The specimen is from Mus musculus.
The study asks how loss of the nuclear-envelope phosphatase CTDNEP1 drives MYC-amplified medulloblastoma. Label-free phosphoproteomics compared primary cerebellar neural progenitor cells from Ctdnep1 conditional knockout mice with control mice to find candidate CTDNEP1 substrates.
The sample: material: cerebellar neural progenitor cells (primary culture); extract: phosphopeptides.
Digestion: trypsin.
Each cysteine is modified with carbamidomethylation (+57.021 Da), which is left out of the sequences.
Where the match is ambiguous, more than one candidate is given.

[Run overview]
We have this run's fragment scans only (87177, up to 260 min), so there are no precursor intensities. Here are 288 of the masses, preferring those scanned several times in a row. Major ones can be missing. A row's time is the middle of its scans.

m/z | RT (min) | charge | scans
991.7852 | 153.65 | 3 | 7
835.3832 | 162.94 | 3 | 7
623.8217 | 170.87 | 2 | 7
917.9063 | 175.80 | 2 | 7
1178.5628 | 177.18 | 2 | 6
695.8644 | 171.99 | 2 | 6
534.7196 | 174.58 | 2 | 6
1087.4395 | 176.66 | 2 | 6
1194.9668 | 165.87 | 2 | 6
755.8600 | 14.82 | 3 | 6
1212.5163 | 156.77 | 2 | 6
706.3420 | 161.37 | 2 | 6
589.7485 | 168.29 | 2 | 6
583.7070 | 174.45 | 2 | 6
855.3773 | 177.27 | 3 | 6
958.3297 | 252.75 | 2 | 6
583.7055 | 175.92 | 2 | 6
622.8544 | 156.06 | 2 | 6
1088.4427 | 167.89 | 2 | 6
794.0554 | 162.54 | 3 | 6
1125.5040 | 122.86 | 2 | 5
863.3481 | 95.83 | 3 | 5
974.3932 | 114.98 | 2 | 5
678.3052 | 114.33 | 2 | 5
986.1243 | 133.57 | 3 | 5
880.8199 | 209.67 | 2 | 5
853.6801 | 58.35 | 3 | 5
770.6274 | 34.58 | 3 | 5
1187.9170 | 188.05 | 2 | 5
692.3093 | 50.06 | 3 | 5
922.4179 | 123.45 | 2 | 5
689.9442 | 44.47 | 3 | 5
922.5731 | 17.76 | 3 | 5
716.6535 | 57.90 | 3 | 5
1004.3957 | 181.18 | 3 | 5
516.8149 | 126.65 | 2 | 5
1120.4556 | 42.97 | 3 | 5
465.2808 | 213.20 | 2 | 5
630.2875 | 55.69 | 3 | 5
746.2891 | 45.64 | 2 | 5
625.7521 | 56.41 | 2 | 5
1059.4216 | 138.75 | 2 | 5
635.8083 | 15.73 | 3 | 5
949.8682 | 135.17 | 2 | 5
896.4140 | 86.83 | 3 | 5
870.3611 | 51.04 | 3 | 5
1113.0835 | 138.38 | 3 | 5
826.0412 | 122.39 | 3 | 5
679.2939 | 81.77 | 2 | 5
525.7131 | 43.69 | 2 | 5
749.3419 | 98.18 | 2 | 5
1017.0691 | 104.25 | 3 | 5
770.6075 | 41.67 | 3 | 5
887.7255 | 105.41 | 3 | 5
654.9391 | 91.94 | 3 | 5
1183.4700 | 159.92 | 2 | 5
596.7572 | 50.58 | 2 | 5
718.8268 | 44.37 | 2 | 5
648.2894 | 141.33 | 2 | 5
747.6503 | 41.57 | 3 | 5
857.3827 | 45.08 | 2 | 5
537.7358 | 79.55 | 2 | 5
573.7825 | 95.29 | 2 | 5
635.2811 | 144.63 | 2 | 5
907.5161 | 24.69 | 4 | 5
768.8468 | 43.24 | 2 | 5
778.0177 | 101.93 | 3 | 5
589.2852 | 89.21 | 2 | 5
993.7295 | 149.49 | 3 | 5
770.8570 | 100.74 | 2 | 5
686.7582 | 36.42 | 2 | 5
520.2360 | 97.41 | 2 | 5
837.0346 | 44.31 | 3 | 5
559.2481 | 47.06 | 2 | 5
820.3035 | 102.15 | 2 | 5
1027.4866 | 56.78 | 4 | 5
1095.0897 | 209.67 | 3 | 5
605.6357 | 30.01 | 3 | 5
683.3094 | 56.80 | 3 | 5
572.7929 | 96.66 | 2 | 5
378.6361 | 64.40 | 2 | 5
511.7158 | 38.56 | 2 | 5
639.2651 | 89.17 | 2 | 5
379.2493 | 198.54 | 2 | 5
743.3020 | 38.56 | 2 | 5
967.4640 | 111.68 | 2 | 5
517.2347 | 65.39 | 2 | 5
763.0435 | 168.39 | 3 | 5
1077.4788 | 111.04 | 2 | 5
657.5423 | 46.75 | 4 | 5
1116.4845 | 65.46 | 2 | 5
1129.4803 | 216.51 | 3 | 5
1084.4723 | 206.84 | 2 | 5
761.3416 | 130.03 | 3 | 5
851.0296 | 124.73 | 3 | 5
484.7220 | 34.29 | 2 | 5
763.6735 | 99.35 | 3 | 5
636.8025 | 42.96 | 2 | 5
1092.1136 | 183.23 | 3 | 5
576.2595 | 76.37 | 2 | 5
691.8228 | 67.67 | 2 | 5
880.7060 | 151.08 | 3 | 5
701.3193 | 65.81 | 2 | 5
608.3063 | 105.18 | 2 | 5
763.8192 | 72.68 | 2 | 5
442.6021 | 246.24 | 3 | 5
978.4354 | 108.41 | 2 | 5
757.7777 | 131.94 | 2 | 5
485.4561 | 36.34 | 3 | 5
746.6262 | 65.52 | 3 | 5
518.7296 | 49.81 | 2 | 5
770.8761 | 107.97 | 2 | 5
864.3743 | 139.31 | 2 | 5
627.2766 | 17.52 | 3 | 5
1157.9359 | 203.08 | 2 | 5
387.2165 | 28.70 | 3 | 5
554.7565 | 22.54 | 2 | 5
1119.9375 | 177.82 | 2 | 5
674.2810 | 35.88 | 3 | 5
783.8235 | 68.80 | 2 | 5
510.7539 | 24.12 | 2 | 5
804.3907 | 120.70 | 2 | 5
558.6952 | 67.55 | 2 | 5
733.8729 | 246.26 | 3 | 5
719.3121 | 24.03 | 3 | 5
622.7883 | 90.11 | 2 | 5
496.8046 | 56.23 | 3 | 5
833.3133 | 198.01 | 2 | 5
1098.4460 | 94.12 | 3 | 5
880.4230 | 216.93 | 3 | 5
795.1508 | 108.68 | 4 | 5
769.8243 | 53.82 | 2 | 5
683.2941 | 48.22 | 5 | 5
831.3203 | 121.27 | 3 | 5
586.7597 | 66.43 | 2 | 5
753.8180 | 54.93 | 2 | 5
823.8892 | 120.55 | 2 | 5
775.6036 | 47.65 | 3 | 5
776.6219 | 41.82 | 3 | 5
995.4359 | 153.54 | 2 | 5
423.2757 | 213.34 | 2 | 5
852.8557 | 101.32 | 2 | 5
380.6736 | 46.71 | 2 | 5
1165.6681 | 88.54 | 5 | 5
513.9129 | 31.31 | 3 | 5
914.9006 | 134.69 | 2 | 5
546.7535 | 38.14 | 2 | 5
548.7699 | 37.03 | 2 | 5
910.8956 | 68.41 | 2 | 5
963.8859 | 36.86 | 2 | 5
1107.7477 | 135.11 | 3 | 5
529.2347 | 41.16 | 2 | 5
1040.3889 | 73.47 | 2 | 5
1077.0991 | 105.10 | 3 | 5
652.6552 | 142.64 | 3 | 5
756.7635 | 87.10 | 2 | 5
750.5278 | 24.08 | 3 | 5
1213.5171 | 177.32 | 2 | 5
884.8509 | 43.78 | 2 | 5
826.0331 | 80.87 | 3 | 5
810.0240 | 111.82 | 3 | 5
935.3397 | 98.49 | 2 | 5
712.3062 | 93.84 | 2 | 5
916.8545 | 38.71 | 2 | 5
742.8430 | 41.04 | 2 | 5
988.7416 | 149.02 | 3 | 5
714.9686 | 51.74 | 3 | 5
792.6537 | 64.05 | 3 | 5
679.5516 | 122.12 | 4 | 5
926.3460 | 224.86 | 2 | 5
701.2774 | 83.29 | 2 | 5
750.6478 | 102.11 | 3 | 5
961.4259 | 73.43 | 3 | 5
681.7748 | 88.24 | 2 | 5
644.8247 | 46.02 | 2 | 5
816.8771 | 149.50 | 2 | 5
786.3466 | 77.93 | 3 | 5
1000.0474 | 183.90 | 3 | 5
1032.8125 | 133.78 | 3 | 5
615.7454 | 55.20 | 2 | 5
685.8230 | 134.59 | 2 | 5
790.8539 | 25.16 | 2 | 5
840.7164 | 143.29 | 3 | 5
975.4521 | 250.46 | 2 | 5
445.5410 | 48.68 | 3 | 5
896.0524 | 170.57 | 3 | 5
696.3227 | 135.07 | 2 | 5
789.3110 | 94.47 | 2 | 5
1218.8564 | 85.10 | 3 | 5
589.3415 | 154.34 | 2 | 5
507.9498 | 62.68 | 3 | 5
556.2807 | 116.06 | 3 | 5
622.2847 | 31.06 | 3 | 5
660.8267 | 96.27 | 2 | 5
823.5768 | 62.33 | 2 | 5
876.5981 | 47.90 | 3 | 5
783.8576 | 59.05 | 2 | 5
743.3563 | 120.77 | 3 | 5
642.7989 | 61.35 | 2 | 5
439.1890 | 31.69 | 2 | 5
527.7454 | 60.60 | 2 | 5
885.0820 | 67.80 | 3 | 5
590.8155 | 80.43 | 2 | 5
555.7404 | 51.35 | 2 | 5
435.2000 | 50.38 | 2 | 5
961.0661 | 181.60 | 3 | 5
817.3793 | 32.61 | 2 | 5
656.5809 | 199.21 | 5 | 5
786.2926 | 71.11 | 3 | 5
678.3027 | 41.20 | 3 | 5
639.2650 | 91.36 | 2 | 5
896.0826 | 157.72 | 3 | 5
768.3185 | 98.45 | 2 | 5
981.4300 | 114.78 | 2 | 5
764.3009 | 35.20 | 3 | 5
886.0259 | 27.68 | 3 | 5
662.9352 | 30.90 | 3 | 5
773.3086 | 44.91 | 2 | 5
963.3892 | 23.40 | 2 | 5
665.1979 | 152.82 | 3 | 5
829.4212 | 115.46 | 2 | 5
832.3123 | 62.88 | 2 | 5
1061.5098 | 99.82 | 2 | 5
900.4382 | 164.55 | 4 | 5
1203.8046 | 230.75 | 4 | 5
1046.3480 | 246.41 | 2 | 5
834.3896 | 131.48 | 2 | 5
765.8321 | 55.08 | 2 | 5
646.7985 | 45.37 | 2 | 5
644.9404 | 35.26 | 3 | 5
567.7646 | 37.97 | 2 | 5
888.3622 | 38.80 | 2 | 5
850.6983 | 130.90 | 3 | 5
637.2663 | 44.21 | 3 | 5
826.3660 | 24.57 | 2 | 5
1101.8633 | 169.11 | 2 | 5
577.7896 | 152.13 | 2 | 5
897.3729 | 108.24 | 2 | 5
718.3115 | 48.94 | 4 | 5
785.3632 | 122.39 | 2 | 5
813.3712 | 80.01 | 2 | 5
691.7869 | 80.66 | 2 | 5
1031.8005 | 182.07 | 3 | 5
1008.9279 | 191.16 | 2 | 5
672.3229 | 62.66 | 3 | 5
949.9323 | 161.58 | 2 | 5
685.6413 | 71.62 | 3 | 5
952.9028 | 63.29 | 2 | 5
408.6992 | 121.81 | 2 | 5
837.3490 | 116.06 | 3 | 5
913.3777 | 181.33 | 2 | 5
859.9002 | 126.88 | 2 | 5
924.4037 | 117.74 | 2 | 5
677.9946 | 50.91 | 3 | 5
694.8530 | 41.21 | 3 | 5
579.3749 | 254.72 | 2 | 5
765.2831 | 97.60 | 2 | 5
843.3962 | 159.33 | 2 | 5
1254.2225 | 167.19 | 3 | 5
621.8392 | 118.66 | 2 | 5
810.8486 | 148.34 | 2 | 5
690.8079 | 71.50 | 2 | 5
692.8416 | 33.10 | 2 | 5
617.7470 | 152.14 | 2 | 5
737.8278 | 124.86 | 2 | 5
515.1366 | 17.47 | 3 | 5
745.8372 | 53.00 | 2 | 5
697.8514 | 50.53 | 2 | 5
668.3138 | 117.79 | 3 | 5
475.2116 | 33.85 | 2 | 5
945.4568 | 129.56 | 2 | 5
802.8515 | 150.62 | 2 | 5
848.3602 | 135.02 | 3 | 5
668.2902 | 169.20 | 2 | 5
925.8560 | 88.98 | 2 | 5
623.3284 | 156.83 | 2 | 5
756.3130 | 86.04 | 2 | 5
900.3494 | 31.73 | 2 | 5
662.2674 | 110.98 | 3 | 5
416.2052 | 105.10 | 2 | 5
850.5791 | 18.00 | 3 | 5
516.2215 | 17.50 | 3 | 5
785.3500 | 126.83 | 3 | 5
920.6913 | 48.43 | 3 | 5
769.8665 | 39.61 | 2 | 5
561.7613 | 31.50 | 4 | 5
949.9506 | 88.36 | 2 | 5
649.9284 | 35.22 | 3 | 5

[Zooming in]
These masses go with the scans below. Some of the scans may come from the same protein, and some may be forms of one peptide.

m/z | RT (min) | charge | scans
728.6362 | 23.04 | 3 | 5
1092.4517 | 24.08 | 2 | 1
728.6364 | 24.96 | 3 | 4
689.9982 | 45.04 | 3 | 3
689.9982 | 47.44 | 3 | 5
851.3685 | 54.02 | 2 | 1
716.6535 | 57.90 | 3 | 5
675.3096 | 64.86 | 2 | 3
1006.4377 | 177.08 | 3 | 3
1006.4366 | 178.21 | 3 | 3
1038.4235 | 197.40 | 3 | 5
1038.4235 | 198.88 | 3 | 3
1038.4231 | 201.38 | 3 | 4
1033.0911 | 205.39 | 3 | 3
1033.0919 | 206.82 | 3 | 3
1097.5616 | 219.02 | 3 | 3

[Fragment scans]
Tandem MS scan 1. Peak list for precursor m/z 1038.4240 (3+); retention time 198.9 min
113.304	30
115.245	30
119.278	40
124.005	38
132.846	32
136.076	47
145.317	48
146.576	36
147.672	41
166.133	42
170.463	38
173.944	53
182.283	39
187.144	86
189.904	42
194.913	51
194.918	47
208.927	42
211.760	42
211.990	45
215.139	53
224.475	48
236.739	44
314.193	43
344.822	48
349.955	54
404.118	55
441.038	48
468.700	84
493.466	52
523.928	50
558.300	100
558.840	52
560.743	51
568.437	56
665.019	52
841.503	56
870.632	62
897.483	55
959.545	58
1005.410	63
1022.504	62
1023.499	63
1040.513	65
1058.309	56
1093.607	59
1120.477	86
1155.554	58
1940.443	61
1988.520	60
ID: TISIDENM(+15.99)EPS(+79.97)PTGDFYPSPNS(+79.97)PAAGSR
Reliability: 0.30
Alternatives: TIS(+79.97)IDENM(+15.99)EPSPTGDFYPSPNS(+79.97)PAAGSR (prob. 0.10); TISIDENM(+15.99)EPSPTGDFY(+79.97)PSPNS(+79.97)PAAGSR (prob. 0.10)
These differ only in where the modification sits.
Ions assigned (top candidate): 136.076 (immonium Y), 187.144 (a2), 215.139 (b2), 468.700 (y9^2), 558.300 (y6), 560.743 (y11^2), 1005.410 (y10-H2O), 1022.504 (y11-H3PO4), 1023.499 (y11-H3PO4 13C), 1120.477 (y11)

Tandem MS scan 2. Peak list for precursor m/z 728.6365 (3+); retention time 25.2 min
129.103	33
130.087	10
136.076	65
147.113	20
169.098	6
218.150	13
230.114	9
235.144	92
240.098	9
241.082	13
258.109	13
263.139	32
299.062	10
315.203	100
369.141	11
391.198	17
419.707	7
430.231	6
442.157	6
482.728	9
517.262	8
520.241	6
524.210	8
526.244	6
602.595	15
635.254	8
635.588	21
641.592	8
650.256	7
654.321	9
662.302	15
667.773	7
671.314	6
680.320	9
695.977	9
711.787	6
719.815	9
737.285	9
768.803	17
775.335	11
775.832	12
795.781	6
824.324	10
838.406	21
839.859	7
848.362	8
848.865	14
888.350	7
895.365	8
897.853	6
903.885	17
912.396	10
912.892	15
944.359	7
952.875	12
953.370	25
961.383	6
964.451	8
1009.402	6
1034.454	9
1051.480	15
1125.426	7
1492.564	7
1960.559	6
ID: YVQEQDSGQSGS(+79.97)PSHSDPAK
Reliability: 0.98
Ions assigned: 129.103 (y1-H2O), 130.087 (y1-NH3), 136.076 (immonium Y), 147.113 (y1), 169.098 (int PA), 218.150 (y2), 230.114 (int QE-CO), 235.144 (a2), 240.098 (int QE-H2O), 258.109 (int QE), 263.139 (b2), 315.203 (y3), 391.198 (b3), 419.707 (y8^2), 430.231 (y4), 482.728 (y10-H3PO4^2), 517.262 (y5), 520.241 (b4), 524.210 (int PSHSD), 526.244 (y11-H3PO4^2), 654.321 (y6), 662.302 (y14-H3PO4^2), 667.773 (y13^2), 695.977 (precursor-H3PO4^3), 719.815 (y15-H3PO4^2), 768.803 (y15^2), 824.324 (y16-NH3^2), 838.406 (y8), 848.362 (y17-H3PO4^2), 848.865 (y17-H3PO4^2 13C), 888.350 (y17-H2O^2), 912.396 (y18-H3PO4^2), 912.892 (y18-H3PO4^2 13C), 952.875 (y18-NH3^2), 953.370 (y18-NH3^2 13C), 961.383 (y18^2), 964.451 (y10-H3PO4), 1051.480 (y11-H3PO4)

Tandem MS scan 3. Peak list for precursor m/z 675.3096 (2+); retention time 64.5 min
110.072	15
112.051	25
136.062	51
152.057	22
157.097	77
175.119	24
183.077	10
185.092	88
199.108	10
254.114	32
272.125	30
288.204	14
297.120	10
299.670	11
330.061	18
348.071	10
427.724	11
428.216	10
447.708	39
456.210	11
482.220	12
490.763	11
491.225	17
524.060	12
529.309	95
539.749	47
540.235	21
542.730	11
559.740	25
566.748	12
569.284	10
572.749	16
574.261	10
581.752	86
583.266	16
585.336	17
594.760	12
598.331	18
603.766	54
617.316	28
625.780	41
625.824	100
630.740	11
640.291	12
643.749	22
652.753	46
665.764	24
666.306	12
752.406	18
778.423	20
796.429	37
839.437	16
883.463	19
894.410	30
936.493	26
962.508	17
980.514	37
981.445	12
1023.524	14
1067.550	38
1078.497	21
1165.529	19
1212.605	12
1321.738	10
ID: SPSPSPTS(+79.97)PGSLR
Reliability: 0.99
Ions assigned: 157.097 (a2), 175.119 (y1), 185.092 (b2), 199.108 (int PT), 254.114 (b3-H2O), 272.125 (b3), 288.204 (y2), 299.670 (y6-H3PO4^2), 428.216 (a5), 447.708 (y8^2), 456.210 (b5), 482.220 (y9-H2O^2), 490.763 (y10-H3PO4^2), 491.225 (y9^2), 529.309 (y5), 539.749 (y10^2), 574.261 (y11-H2O^2), 583.266 (y11^2), 598.331 (y6-H3PO4), 666.306 (precursor-H2O^2), 796.429 (y8-H3PO4), 883.463 (y9-H3PO4), 894.410 (y8), 980.514 (y10-H3PO4), 981.445 (y9), 1067.550 (y11-H3PO4), 1078.497 (y10), 1165.529 (y11)

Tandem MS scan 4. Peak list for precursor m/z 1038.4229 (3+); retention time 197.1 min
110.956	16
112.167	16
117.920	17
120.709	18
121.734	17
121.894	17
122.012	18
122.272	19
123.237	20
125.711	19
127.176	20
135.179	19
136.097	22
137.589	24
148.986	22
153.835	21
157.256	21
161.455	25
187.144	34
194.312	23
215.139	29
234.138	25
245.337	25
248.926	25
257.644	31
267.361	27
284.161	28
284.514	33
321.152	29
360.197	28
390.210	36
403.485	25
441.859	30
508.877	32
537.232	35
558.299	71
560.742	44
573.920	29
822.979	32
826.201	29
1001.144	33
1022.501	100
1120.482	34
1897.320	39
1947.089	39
ID: TISIDENM(+15.99)EPS(+79.97)PTGDFYPSPNS(+79.97)PAAGSR
Reliability: 0.20
Alternatives: TIS(+79.97)IDENM(+15.99)EPSPTGDFYPSPNS(+79.97)PAAGSR (prob. 0.15); TISIDENM(+15.99)EPS(+79.97)PTGDFYPS(+79.97)PNSPAAGSR (prob. 0.10); TIS(+79.97)IDENM(+15.99)EPSPTGDFYPS(+79.97)PNSPAAGSR (prob. 0.10)
These differ only in where the modification sits.
Ions assigned (top candidate): 187.144 (a2), 215.139 (b2), 284.161 (b3-H2O), 390.210 (y4), 558.299 (y6), 560.742 (y11^2), 1022.501 (y11-H3PO4), 1120.482 (y11)

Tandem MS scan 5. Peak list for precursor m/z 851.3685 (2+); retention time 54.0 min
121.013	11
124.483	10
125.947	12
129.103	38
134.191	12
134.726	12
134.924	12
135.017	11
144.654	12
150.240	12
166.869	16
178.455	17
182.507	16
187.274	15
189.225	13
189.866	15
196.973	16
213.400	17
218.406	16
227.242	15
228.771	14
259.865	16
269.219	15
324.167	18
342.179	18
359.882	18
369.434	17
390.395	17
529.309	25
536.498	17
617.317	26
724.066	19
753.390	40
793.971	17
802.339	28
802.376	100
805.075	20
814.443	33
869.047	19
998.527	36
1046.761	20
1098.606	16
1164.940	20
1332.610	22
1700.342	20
ID: SGKS(+79.97)PS(+79.97)PSPTSPGSLR
Reliability: 0.75
Alternatives: S(+79.97)GKSPS(+79.97)PSPTSPGSLR (prob. 0.15)
These differ only in where the modification sits.
Ions assigned (top candidate): 342.179 (b4-H3PO4), 529.309 (y5), 802.376 (precursor-H3PO4^2), 814.443 (y8), 998.527 (y10)

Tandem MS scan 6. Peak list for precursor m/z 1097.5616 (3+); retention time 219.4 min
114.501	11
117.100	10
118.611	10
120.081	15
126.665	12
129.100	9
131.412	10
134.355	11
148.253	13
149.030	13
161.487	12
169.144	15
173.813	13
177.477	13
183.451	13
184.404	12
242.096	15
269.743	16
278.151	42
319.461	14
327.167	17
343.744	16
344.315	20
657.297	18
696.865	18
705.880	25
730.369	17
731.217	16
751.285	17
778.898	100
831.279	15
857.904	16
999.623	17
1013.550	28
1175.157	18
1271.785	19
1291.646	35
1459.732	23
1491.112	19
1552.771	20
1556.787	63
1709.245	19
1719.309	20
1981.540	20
ID: T(+79.97)PPPPSPLPFPTQAILPPAPSSYFSHPTIR
Reliability: 0.40
Alternatives: TPPPPS(+79.97)PLPFPTQAILPPAPSSYFSHPTIR (prob. 0.15)
These differ only in where the modification sits.
Ions assigned (top candidate): 120.081 (immonium F), 278.151 (b3-H3PO4), 327.167 (int PTQ), 730.369 (y13^2), 778.898 (y14^2), 1013.550 (b10-H3PO4), 1291.646 (y11), 1459.732 (y13), 1556.787 (y14)

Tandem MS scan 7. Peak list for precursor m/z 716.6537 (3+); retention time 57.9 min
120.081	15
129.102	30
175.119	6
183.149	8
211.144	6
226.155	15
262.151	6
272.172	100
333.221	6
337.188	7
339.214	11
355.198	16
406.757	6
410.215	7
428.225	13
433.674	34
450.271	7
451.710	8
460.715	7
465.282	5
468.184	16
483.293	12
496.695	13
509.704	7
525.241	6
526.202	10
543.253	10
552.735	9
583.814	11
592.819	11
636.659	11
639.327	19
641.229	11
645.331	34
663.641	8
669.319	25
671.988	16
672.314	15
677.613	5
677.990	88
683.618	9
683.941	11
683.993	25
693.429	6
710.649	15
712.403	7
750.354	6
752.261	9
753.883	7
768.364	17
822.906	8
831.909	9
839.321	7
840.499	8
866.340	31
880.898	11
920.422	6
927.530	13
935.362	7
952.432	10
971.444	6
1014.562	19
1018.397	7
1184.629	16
ID: KPEKPLFSSTS(+79.97)PQDSS(+79.97)PR
Reliability: 0.90
Alternatives: KPEKPLFSSTS(+79.97)PQDS(+79.97)SPR (prob. 0.05)
These differ only in where the modification sits.
Ions assigned (top candidate): 120.081 (immonium F), 175.119 (y1), 183.149 (int PL-CO), 211.144 (int PL), 226.155 (b2), 272.172 (y2), 337.188 (b3-H2O), 355.198 (b3), 428.225 (y4-H3PO4), 433.674 (y7^2), 465.282 (b4-H2O), 468.184 (y8-H3PO4^2), 483.293 (b4), 526.202 (y4), 543.253 (y5-H3PO4), 592.819 (b11-H3PO4^2), 641.229 (y5), 683.993 (precursor-H3PO4^3), 693.429 (b6), 710.649 (precursor-H2O^3), 712.403 (int PEKPLF), 752.261 (y6-NH3), 768.364 (y7-H3PO4), 840.499 (b7), 866.340 (y7), 927.530 (b8), 935.362 (y8-H3PO4), 1014.562 (b9), 1184.629 (b11-H3PO4)

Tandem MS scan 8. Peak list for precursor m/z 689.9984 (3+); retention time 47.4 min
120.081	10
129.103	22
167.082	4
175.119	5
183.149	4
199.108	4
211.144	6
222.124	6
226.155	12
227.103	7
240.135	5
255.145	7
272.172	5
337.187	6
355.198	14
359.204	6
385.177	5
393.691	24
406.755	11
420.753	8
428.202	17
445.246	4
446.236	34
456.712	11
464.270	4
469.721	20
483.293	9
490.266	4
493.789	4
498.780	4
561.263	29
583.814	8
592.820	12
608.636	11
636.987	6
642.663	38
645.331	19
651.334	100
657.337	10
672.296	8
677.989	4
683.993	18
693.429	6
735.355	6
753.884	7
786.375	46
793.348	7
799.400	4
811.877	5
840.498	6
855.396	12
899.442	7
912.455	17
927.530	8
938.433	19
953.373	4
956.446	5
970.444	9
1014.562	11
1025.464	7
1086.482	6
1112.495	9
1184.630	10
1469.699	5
Against scan 7, the neutral mass is about 79.97 Da lighter. Shared peaks include that scan's b3, b4, b6, b7, b8, b9, y1 and y2. Shifted by that mass, divided by the ion's charge: scan 7's y4 to 446.236, y5 to 561.263, y7 to 786.375, y7^2 to 393.691.
ID: KPEKPLFSSTS(+79.97)PQDSSPR
Reliability: 0.99
Ions assigned: 120.081 (immonium F), 175.119 (y1), 183.149 (int PL-CO), 199.108 (int PE-CO), 211.144 (int PL), 226.155 (b2), 227.103 (int PE), 255.145 (y2-NH3), 272.172 (y2), 337.187 (b3-H2O), 355.198 (b3), 359.204 (y3), 385.177 (y7-NH3^2), 393.691 (y7^2), 420.753 (b7^2), 428.202 (y8-H3PO4^2), 445.246 (int PLFS), 446.236 (y4), 464.270 (b8^2), 483.293 (b4), 498.780 (b9-H2O^2), 561.263 (y5), 592.820 (b11-H3PO4^2), 657.337 (precursor-H3PO4^3), 672.296 (y6-NH3), 683.993 (precursor-H2O^3), 693.429 (b6), 786.375 (y7), 793.348 (y14^2), 811.877 (b14^2), 840.498 (b7), 855.396 (b15^2), 927.530 (b8), 938.433 (b17-H2O^2), 953.373 (y8), 956.446 (y9-H3PO4), 970.444 (y17^2), 1014.562 (b9), 1184.630 (b11-H3PO4)

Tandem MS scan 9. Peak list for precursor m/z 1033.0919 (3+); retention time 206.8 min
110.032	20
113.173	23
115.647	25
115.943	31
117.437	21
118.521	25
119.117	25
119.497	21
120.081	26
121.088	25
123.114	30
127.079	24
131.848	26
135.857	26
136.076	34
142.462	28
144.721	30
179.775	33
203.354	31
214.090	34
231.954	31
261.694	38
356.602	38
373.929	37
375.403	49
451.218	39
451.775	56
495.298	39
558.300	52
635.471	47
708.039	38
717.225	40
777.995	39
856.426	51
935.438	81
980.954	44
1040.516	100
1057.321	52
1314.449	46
ID: TIS(+79.97)IDENMEPS(+79.97)PTGDFYPSPNSPAAGSR
Reliability: 0.20
Alternatives: T(+79.97)ISIDENMEPS(+79.97)PTGDFYPSPNSPAAGSR (prob. 0.10); TISIDENMEPS(+79.97)PTGDFY(+79.97)PSPNSPAAGSR (prob. 0.10); TISIDENMEPS(+79.97)PT(+79.97)GDFYPSPNSPAAGSR (prob. 0.10)
These differ only in where the modification sits.
Ions assigned (top candidate): 120.081 (immonium F), 136.076 (immonium Y), 558.300 (y6), 856.426 (y9), 1040.516 (y11)

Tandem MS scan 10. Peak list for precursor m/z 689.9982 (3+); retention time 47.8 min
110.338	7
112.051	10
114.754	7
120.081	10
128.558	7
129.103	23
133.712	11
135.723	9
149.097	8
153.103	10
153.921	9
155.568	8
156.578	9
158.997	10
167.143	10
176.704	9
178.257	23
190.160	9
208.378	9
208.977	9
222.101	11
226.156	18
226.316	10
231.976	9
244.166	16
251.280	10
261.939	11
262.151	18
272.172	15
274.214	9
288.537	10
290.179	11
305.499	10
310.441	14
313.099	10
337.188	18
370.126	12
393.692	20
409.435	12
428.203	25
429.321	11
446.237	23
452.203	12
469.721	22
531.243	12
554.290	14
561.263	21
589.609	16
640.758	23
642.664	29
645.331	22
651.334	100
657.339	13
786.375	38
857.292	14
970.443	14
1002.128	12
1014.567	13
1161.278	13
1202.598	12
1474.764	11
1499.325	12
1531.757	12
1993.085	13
The same precursor as scan 8 and at about the same time. Recurring here: scan 8's b2, b9, y2, y4, y5, y7, y7^2 and y17^2.
ID: KPEKPLFSSTS(+79.97)PQDSSPR
Reliability: 0.80
Ions assigned: 120.081 (immonium F), 226.156 (b2), 272.172 (y2), 337.188 (b3-H2O), 393.692 (y7^2), 428.203 (y8-H3PO4^2), 446.237 (y4), 561.263 (y5), 657.339 (precursor-H3PO4^3), 786.375 (y7), 970.443 (y17^2), 1014.567 (b9)

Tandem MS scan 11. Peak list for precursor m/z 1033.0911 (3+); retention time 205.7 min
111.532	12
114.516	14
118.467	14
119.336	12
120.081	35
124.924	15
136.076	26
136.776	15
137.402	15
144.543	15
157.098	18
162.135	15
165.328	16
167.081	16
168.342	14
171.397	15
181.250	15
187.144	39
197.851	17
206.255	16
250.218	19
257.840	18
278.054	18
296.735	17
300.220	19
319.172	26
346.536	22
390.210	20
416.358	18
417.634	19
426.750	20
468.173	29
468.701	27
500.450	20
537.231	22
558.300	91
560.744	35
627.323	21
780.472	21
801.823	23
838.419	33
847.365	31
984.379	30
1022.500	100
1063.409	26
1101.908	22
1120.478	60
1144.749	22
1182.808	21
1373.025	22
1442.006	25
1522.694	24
ID: TIS(+79.97)IDENMEPSPTGDFYPSPNS(+79.97)PAAGSR
Reliability: 0.30
Alternatives: T(+79.97)ISIDENMEPSPTGDFYPSPNS(+79.97)PAAGSR (prob. 0.25); TISIDENMEPS(+79.97)PTGDFYPSPNS(+79.97)PAAGSR (prob. 0.25)
These differ only in where the modification sits.
Ions assigned (top candidate): 120.081 (immonium F), 136.076 (immonium Y), 187.144 (a2), 319.172 (y3), 390.210 (y4), 468.701 (y9^2), 558.300 (y6), 560.744 (y11^2), 627.323 (y7-H3PO4), 838.419 (y9-H3PO4), 984.379 (b8), 1022.500 (y11-H3PO4), 1120.478 (y11)

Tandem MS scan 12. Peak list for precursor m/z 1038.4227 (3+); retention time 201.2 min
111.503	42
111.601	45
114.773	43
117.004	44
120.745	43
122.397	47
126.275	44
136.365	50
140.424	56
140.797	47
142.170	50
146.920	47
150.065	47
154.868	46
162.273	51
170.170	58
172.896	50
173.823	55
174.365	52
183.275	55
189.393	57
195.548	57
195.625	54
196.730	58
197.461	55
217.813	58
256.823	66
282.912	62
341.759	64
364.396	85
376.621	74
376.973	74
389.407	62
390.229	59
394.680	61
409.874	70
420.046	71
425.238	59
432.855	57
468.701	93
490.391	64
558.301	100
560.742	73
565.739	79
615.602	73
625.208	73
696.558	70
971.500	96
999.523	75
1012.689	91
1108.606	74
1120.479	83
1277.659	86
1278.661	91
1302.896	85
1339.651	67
ID: TISIDENM(+15.99)EPS(+79.97)PTGDFYPSPNS(+79.97)PAAGSR
Reliability: 0.20
Alternatives: T(+79.97)ISIDENM(+15.99)EPSPTGDFYPSPNS(+79.97)PAAGSR (prob. 0.10); TISIDENM(+15.99)EPSPTGDFY(+79.97)PSPNS(+79.97)PAAGSR (prob. 0.10); TIS(+79.97)IDENM(+15.99)EPSPTGDFYPSPNS(+79.97)PAAGSR (prob. 0.10)
These differ only in where the modification sits.
Ions assigned (top candidate): 468.701 (y9^2), 558.301 (y6), 560.742 (y11^2), 1120.479 (y11)

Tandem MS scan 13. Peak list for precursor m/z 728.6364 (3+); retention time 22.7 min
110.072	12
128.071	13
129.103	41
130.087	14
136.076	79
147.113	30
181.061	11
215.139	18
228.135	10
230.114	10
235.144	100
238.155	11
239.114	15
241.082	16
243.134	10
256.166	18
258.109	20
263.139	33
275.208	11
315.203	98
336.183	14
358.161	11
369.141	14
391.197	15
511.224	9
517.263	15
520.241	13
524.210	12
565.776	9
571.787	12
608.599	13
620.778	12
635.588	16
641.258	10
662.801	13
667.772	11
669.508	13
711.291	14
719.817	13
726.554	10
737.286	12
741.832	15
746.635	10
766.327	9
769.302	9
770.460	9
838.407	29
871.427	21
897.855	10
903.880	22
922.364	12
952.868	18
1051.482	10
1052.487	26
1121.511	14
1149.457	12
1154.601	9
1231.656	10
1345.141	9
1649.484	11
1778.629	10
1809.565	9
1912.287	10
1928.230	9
Same precursor as scan 2, but 2 min earlier. Recurring here: that scan's b2, b3, b4, y1, y3, y5, y8 and y13^2.
ID: YVQEQDSGQSGS(+79.97)PSHSDPAK
Reliability: 0.90
Alternatives: YVQEQDSGQS(+79.97)GSPSHSDPAK (prob. 0.05)
These differ only in where the modification sits.
Ions assigned (top candidate): 110.072 (immonium H), 129.103 (y1-H2O), 130.087 (y1-NH3), 136.076 (immonium Y), 147.113 (y1), 228.135 (int VQ), 230.114 (int QE-CO), 235.144 (a2), 258.109 (int QE), 263.139 (b2), 315.203 (y3), 391.197 (b3), 517.263 (y5), 520.241 (b4), 524.210 (int PSHSD), 641.258 (y18^3), 667.772 (y13^2), 711.291 (y14^2), 719.817 (y15-H3PO4^2), 838.407 (y8), 952.868 (y18-NH3^2), 1051.482 (y11-H3PO4), 1149.457 (y11)

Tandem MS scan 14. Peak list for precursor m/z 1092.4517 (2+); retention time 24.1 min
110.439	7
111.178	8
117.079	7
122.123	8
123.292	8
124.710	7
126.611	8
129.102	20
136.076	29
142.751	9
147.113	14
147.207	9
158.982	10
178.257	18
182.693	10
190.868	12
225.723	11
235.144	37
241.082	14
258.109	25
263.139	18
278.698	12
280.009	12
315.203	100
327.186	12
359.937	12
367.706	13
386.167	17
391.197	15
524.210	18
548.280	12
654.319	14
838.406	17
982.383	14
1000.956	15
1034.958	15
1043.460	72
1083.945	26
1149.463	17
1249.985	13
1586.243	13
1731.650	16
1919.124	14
The same neutral mass as scan 2, in a different charge state. Shared peaks include scan 2's b2, b3, y1, y3, y6 and y8.
ID: YVQEQDSGQSGS(+79.97)PSHSDPAK
Reliability: 0.80
Alternatives: YVQEQDSGQS(+79.97)GSPSHSDPAK (prob. 0.10)
These differ only in where the modification sits.
Ions assigned (top candidate): 129.102 (y1-H2O), 136.076 (immonium Y), 147.113 (y1), 235.144 (a2), 258.109 (int QE), 263.139 (b2), 315.203 (y3), 386.167 (int QEQ), 391.197 (b3), 524.210 (int PSHSD), 654.319 (y6), 838.406 (y8), 1043.460 (precursor-H3PO4^2), 1149.463 (y11)

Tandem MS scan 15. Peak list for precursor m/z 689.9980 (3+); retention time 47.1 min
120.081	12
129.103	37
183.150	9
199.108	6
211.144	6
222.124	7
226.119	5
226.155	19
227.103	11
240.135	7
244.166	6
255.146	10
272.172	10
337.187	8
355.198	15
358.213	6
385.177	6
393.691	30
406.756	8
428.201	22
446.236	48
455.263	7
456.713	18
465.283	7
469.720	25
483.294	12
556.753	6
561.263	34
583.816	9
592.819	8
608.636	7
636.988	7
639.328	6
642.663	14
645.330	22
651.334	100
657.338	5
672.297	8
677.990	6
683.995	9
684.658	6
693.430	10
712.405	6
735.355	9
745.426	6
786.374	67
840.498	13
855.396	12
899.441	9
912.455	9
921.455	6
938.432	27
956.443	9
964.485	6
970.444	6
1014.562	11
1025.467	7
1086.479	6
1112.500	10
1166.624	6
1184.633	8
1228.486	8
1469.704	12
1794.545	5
Same precursor as scan 8 and at about the same time. Shared peaks include that scan's b9, b15^2, y2, y4, y5, y7, y7^2 and y17^2.
ID: KPEKPLFSSTS(+79.97)PQDSSPR
Reliability: 0.95
Ions assigned: 120.081 (immonium F), 183.150 (int PL-CO), 199.108 (int PE-CO), 211.144 (int PL), 226.119 (int PQ), 226.155 (b2), 227.103 (int PE), 255.146 (y2-NH3), 272.172 (y2), 337.187 (b3-H2O), 355.198 (b3), 358.213 (int PLF), 385.177 (y7-NH3^2), 393.691 (y7^2), 428.201 (y8-H3PO4^2), 446.236 (y4), 455.263 (b8-H2O^2), 465.283 (b4-H2O), 483.294 (b4), 561.263 (y5), 592.819 (b11-H3PO4^2), 657.338 (precursor-H3PO4^3), 672.297 (y6-NH3), 683.995 (precursor-H2O^3), 693.430 (b6), 712.405 (int PEKPLF), 786.374 (y7), 840.498 (b7), 855.396 (b15^2), 921.455 (y17-H3PO4^2), 938.432 (b17-H2O^2), 956.443 (y9-H3PO4), 970.444 (y17^2), 1014.562 (b9), 1184.633 (b11-H3PO4), 1228.486 (y11)

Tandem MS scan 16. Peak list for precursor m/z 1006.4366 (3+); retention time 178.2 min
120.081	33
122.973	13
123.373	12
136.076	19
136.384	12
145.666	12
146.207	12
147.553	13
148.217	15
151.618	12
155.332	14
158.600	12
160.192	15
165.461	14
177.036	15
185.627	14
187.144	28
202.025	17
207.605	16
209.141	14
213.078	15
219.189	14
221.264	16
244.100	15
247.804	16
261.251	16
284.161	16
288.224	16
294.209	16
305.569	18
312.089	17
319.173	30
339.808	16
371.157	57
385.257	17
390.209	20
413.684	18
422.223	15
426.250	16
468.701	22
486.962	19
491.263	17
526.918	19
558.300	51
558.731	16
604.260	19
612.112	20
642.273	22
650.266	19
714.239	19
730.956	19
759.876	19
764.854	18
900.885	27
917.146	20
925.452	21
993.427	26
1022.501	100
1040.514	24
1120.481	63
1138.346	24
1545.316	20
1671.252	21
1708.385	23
ID: TISIDENMEPSPTGDFYPSPNS(+79.97)PAAGSR
Reliability: 0.75
Alternatives: TISIDENMEPSPTGDFYPS(+79.97)PNSPAAGSR (prob. 0.10)
These differ only in where the modification sits.
Ions assigned (top candidate): 120.081 (immonium F), 136.076 (immonium Y), 187.144 (a2), 284.161 (b3-H2O), 319.173 (y3), 371.157 (int PTGD), 390.209 (y4), 468.701 (y9^2), 558.300 (y6), 642.273 (y12^2), 900.885 (y17^2), 925.452 (y10-H3PO4), 1022.501 (y11-H3PO4), 1120.481 (y11)

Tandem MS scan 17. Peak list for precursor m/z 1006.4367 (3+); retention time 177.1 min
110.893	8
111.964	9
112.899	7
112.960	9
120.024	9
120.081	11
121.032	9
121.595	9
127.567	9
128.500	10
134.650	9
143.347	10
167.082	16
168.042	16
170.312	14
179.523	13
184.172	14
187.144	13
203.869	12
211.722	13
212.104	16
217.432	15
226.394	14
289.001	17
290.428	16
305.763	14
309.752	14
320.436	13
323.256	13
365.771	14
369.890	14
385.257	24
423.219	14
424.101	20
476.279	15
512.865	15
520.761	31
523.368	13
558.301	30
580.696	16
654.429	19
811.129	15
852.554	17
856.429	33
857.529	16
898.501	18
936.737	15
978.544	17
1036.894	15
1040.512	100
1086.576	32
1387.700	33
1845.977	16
ID: TISIDENMEPS(+79.97)PTGDFYPSPNSPAAGSR
Reliability: 0.30
Alternatives: TISIDENMEPSPTGDFY(+79.97)PSPNSPAAGSR (prob. 0.10); TIS(+79.97)IDENMEPSPTGDFYPSPNSPAAGSR (prob. 0.10); T(+79.97)ISIDENMEPSPTGDFYPSPNSPAAGSR (prob. 0.05)
These differ only in where the modification sits.
Ions assigned (top candidate): 120.081 (immonium F), 187.144 (a2), 520.761 (y11^2), 558.301 (y6), 856.429 (y9), 1040.512 (y11)

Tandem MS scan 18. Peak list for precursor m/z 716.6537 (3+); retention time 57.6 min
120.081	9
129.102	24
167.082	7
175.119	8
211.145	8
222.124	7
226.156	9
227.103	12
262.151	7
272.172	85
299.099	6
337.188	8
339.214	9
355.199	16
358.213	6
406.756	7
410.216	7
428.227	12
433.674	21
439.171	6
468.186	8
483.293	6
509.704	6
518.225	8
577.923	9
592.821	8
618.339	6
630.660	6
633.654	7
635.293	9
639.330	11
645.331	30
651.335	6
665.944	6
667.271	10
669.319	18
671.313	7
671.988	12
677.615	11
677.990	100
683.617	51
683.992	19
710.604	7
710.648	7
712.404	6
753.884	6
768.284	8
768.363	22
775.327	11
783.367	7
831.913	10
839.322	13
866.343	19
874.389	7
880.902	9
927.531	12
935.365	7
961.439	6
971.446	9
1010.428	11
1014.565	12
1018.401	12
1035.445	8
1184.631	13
The same precursor as scan 7 and at about the same time. Shared peaks include scan 7's b3, b4, b8, b9, y1, y2, y7 and y7^2.
ID: KPEKPLFSSTS(+79.97)PQDSS(+79.97)PR
Reliability: 0.95
Ions assigned: 120.081 (immonium F), 175.119 (y1), 226.156 (b2), 272.172 (y2), 337.188 (b3-H2O), 355.199 (b3), 358.213 (int PLF), 428.227 (y4-H3PO4), 433.674 (y7^2), 439.171 (y3), 468.186 (y8-H3PO4^2), 483.293 (b4), 592.821 (b11-H3PO4^2), 671.313 (y6-H3PO4), 683.992 (precursor-H3PO4^3), 710.648 (precursor-H2O^3), 712.404 (int PEKPLF), 768.363 (y7-H3PO4), 866.343 (y7), 927.531 (b8), 935.365 (y8-H3PO4), 961.439 (y17-H3PO4^2), 1010.428 (y17^2), 1014.565 (b9), 1184.631 (b11-H3PO4)

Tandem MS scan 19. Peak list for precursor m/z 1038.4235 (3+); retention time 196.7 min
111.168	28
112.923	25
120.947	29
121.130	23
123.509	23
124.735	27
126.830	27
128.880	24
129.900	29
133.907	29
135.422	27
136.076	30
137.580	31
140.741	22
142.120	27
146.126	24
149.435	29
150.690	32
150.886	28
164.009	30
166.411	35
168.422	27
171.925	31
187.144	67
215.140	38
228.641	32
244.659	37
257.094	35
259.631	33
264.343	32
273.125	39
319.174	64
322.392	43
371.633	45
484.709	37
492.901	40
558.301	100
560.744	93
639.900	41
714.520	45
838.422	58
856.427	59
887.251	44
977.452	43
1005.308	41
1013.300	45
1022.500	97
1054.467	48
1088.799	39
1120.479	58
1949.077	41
ID: TISIDENM(+15.99)EPS(+79.97)PTGDFYPS(+79.97)PNSPAAGSR
Reliability: 0.20
Alternatives: TISIDENM(+15.99)EPS(+79.97)PTGDFYPSPNS(+79.97)PAAGSR (prob. 0.15); TIS(+79.97)IDENM(+15.99)EPSPTGDFYPS(+79.97)PNSPAAGSR (prob. 0.05); TISIDENM(+15.99)EPSPTGDFY(+79.97)PS(+79.97)PNSPAAGSR (prob. 0.05)
These differ only in where the modification sits.
Ions assigned (top candidate): 136.076 (immonium Y), 187.144 (a2), 215.140 (b2), 319.174 (y3), 558.301 (y6), 560.744 (y11^2), 838.422 (y9-H2O), 856.427 (y9), 1022.500 (y11-H3PO4), 1120.479 (y11)

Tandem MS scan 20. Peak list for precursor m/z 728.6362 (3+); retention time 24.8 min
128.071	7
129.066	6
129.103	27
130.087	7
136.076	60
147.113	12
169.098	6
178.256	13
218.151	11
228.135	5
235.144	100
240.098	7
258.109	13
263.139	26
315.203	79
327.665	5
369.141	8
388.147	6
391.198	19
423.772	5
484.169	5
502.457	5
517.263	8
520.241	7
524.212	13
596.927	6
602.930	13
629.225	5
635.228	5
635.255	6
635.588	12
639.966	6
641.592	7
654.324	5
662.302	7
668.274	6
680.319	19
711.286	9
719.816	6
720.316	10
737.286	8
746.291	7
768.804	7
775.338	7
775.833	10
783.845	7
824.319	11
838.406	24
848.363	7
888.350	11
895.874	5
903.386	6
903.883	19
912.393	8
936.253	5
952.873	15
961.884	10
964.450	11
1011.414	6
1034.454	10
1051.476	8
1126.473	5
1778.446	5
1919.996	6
Same precursor as scan 13, but 2 min later. Recurring here: scan 13's b2, b3, b4, y1, y3, y5, y8 and y14^2.
ID: YVQEQDSGQSGS(+79.97)PSHSDPAK
Reliability: 0.90
Alternatives: YVQEQDSGQS(+79.97)GSPSHSDPAK (prob. 0.05)
These differ only in where the modification sits.
Ions assigned (top candidate): 129.103 (y1-H2O), 130.087 (y1-NH3), 136.076 (immonium Y), 147.113 (y1), 169.098 (int PA), 218.151 (y2), 228.135 (int VQ), 235.144 (a2), 240.098 (int QE-H2O), 258.109 (int QE), 263.139 (b2), 315.203 (y3), 327.665 (y6^2), 388.147 (int QDSG), 391.198 (b3), 517.263 (y5), 520.241 (b4), 524.212 (int PSHSD), 654.324 (y6), 662.302 (y14-H3PO4^2), 711.286 (y14^2), 719.816 (y15-H3PO4^2), 768.804 (y15^2), 783.845 (y16-H3PO4^2), 824.319 (y16-NH3^2), 838.406 (y8), 848.363 (y17-H3PO4^2), 888.350 (y17-H2O^2), 912.393 (y18-H3PO4^2), 952.873 (y18-NH3^2), 964.450 (y10-H3PO4), 1051.476 (y11-H3PO4)

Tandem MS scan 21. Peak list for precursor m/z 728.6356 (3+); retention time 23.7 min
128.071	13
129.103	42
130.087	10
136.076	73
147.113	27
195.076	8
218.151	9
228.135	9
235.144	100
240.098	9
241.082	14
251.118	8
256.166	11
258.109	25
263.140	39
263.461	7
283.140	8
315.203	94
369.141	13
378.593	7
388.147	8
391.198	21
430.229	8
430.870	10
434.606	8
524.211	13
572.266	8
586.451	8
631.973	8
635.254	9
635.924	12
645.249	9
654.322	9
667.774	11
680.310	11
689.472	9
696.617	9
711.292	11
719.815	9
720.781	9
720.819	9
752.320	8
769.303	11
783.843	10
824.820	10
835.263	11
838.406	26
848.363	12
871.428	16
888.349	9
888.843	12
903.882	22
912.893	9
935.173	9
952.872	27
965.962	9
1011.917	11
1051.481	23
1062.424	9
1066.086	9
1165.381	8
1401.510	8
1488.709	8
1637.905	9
Same precursor as scan 20. Recurring here: scan 20's b2, b3, y1, y2, y3, y6, y8 and y14^2.
ID: YVQEQDSGQSGS(+79.97)PSHSDPAK
Reliability: 0.95
Ions assigned: 129.103 (y1-H2O), 130.087 (y1-NH3), 136.076 (immonium Y), 147.113 (y1), 218.151 (y2), 228.135 (int VQ), 235.144 (a2), 240.098 (int QE-H2O), 258.109 (int QE), 263.140 (b2), 315.203 (y3), 388.147 (int QDSG), 391.198 (b3), 430.229 (y4), 524.211 (int PSHSD), 654.322 (y6), 667.774 (y13^2), 711.292 (y14^2), 719.815 (y15-H3PO4^2), 783.843 (y16-H3PO4^2), 838.406 (y8), 848.363 (y17-H3PO4^2), 888.349 (y17-H2O^2), 888.843 (y17-NH3^2), 952.872 (y18-NH3^2), 1051.481 (y11-H3PO4), 1062.424 (y10)

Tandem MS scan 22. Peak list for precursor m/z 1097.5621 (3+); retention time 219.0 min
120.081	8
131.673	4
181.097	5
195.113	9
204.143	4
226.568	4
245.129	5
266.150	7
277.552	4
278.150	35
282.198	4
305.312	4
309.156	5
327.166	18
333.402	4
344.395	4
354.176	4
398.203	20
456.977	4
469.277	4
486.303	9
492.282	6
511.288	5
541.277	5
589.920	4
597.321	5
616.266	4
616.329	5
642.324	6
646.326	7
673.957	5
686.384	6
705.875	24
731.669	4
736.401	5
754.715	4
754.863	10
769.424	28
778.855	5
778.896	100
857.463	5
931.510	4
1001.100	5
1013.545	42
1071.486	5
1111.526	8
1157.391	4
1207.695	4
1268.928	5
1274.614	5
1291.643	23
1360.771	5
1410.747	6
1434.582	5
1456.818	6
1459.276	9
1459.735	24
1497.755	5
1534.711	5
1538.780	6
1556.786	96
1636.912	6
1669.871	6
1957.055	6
ID: T(+79.97)PPPPSPLPFPTQAILPPAPSSYFSHPTIR
Reliability: 0.75
Alternatives: TPPPPS(+79.97)PLPFPTQAILPPAPSSYFSHPTIR (prob. 0.15)
These differ only in where the modification sits.
Ions assigned (top candidate): 120.081 (immonium F), 181.097 (b2-H3PO4), 195.113 (int PP), 245.129 (int PF), 266.150 (int PPA), 278.150 (b3-H3PO4), 309.156 (int PTQ-H2O), 327.166 (int PTQ), 398.203 (int PTQA), 469.277 (y4-NH3), 486.303 (y4), 492.282 (int PPSPL), 511.288 (int PTQAI), 642.324 (int PFPTQA), 646.326 (y11^2), 769.424 (b8-H3PO4), 778.896 (y14^2), 857.463 (y7), 1013.545 (b10-H3PO4), 1111.526 (b10), 1274.614 (y11-NH3), 1291.643 (y11), 1410.747 (b14-H3PO4), 1459.735 (y13), 1538.780 (y14-H2O), 1556.786 (y14), 1636.912 (b16-H3PO4), 1669.871 (y15)

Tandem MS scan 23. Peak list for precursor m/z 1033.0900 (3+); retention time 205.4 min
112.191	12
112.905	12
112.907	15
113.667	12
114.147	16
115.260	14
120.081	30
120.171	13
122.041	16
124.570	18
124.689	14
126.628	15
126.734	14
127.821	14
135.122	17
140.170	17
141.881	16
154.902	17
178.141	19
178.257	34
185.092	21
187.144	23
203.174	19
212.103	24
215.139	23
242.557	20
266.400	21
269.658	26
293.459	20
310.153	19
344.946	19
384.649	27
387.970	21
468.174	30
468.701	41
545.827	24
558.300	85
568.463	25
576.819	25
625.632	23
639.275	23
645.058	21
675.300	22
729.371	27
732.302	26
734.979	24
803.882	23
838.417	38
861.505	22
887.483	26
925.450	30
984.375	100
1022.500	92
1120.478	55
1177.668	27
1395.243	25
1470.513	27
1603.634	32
ID: TIS(+79.97)IDENMEPSPTGDFYPSPNS(+79.97)PAAGSR
Reliability: 0.35
Alternatives: TISIDENMEPS(+79.97)PTGDFYPSPNS(+79.97)PAAGSR (prob. 0.15)
These differ only in where the modification sits.
Ions assigned (top candidate): 120.081 (immonium F), 187.144 (a2), 215.139 (b2), 468.701 (y9^2), 558.300 (y6), 838.417 (y9-H3PO4), 925.450 (y10-H3PO4), 984.375 (b8), 1022.500 (y11-H3PO4), 1120.478 (y11)

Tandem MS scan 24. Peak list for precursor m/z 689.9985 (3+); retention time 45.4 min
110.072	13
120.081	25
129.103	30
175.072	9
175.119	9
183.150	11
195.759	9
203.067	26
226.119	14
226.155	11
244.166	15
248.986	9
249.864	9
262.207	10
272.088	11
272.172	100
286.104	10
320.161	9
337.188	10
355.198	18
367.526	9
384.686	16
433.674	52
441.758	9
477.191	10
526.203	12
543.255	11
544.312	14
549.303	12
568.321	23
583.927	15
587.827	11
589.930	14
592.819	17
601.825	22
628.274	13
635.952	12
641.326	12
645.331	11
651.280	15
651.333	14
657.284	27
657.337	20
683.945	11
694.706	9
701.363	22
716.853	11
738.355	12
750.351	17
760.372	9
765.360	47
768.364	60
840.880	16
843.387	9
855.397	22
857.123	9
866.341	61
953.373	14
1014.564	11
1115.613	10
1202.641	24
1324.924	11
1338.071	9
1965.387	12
The same precursor as scan 8, but 2 min earlier. A modification may sit on another residue here, which would move the fragments between the two sites. The peaks in common include that scan's b2, b3, b9, y1, y2 and y8.
ID: KPEKPLFSSTSPQDSS(+79.97)PR
Reliability: 0.98
Ions assigned: 120.081 (immonium F), 175.072 (int SS), 175.119 (y1), 203.067 (int DS), 226.119 (int PQ), 226.155 (b2), 272.172 (y2), 337.188 (b3-H2O), 355.198 (b3), 384.686 (y7-H3PO4^2), 433.674 (y7^2), 477.191 (y8^2), 526.203 (y4), 543.255 (y5-H3PO4), 549.303 (b10-H2O^2), 592.819 (b11-H2O^2), 601.825 (b11^2), 657.337 (precursor-H3PO4^3), 768.364 (y7-H3PO4), 855.397 (y8-H3PO4), 866.341 (y7), 953.373 (y8), 1014.564 (b9), 1115.613 (b10), 1202.641 (b11)

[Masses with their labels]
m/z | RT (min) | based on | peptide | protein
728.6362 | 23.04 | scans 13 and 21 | YVQEQDSGQSGS(+79.97)PSHSDPAK | Nfib
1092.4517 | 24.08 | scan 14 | YVQEQDSGQSGS(+79.97)PSHSDPAK (site uncertain) | Nfib
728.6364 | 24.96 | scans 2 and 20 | YVQEQDSGQSGS(+79.97)PSHSDPAK | Nfib
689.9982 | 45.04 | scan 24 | KPEKPLFSSTSPQDSS(+79.97)PR | Nfib
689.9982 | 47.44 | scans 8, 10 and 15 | KPEKPLFSSTS(+79.97)PQDSSPR | Nfib
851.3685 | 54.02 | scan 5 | SGKS(+79.97)PS(+79.97)PSPTSPGSLR (site uncertain) | Dclk1
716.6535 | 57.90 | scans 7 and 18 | KPEKPLFSSTS(+79.97)PQDSS(+79.97)PR | Nfib
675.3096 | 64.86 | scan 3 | SPSPSPTS(+79.97)PGSLR | Dclk1
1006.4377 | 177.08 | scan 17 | TISIDENMEPS(+79.97)PTGDFYPSPNSPAAGSR (only a guess) | Nfib, if the peptide is right
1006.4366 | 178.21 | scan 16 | TISIDENMEPSPTGDFYPSPNS(+79.97)PAAGSR (site uncertain) | Nfib
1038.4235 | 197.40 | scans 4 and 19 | TISIDENM(+15.99)EPS(+79.97)PTGDFYPSPNS(+79.97)PAAGSR (only a guess) | Nfib, if the peptide is right
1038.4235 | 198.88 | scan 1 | TISIDENM(+15.99)EPS(+79.97)PTGDFYPSPNS(+79.97)PAAGSR (only a guess) | Nfib, if the peptide is right
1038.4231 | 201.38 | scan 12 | TISIDENM(+15.99)EPS(+79.97)PTGDFYPSPNS(+79.97)PAAGSR (only a guess) | Nfib, if the peptide is right
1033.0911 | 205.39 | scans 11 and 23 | TIS(+79.97)IDENMEPSPTGDFYPSPNS(+79.97)PAAGSR (only a guess) | Nfib, if the peptide is right
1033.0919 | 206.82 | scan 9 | TIS(+79.97)IDENMEPS(+79.97)PTGDFYPSPNSPAAGSR (only a guess) | Nfib, if the peptide is right
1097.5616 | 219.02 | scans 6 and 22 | T(+79.97)PPPPSPLPFPTQAILPPAPSSYFSHPTIR (site uncertain) | Nfib

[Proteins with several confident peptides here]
- Scans 2, 7, 8, 11, 13, 14, 15, 16, 18, 20, 21, 22 and 24: 4 peptides of Nuclear factor 1 B-type (Nfib, P97863). These scans cover residues 183-202, 274-301, 318-335 and 359-388 of its 570 residues. Scans 1, 4, 6, 9, 10, 12, 17, 19 and 23 may belong here too.
- Scans 3 and 5: 2 peptides of Serine/threonine-protein kinase DCLK1 (Dclk1, Q9JLM8). These scans cover residues 327-342 of its 756 residues.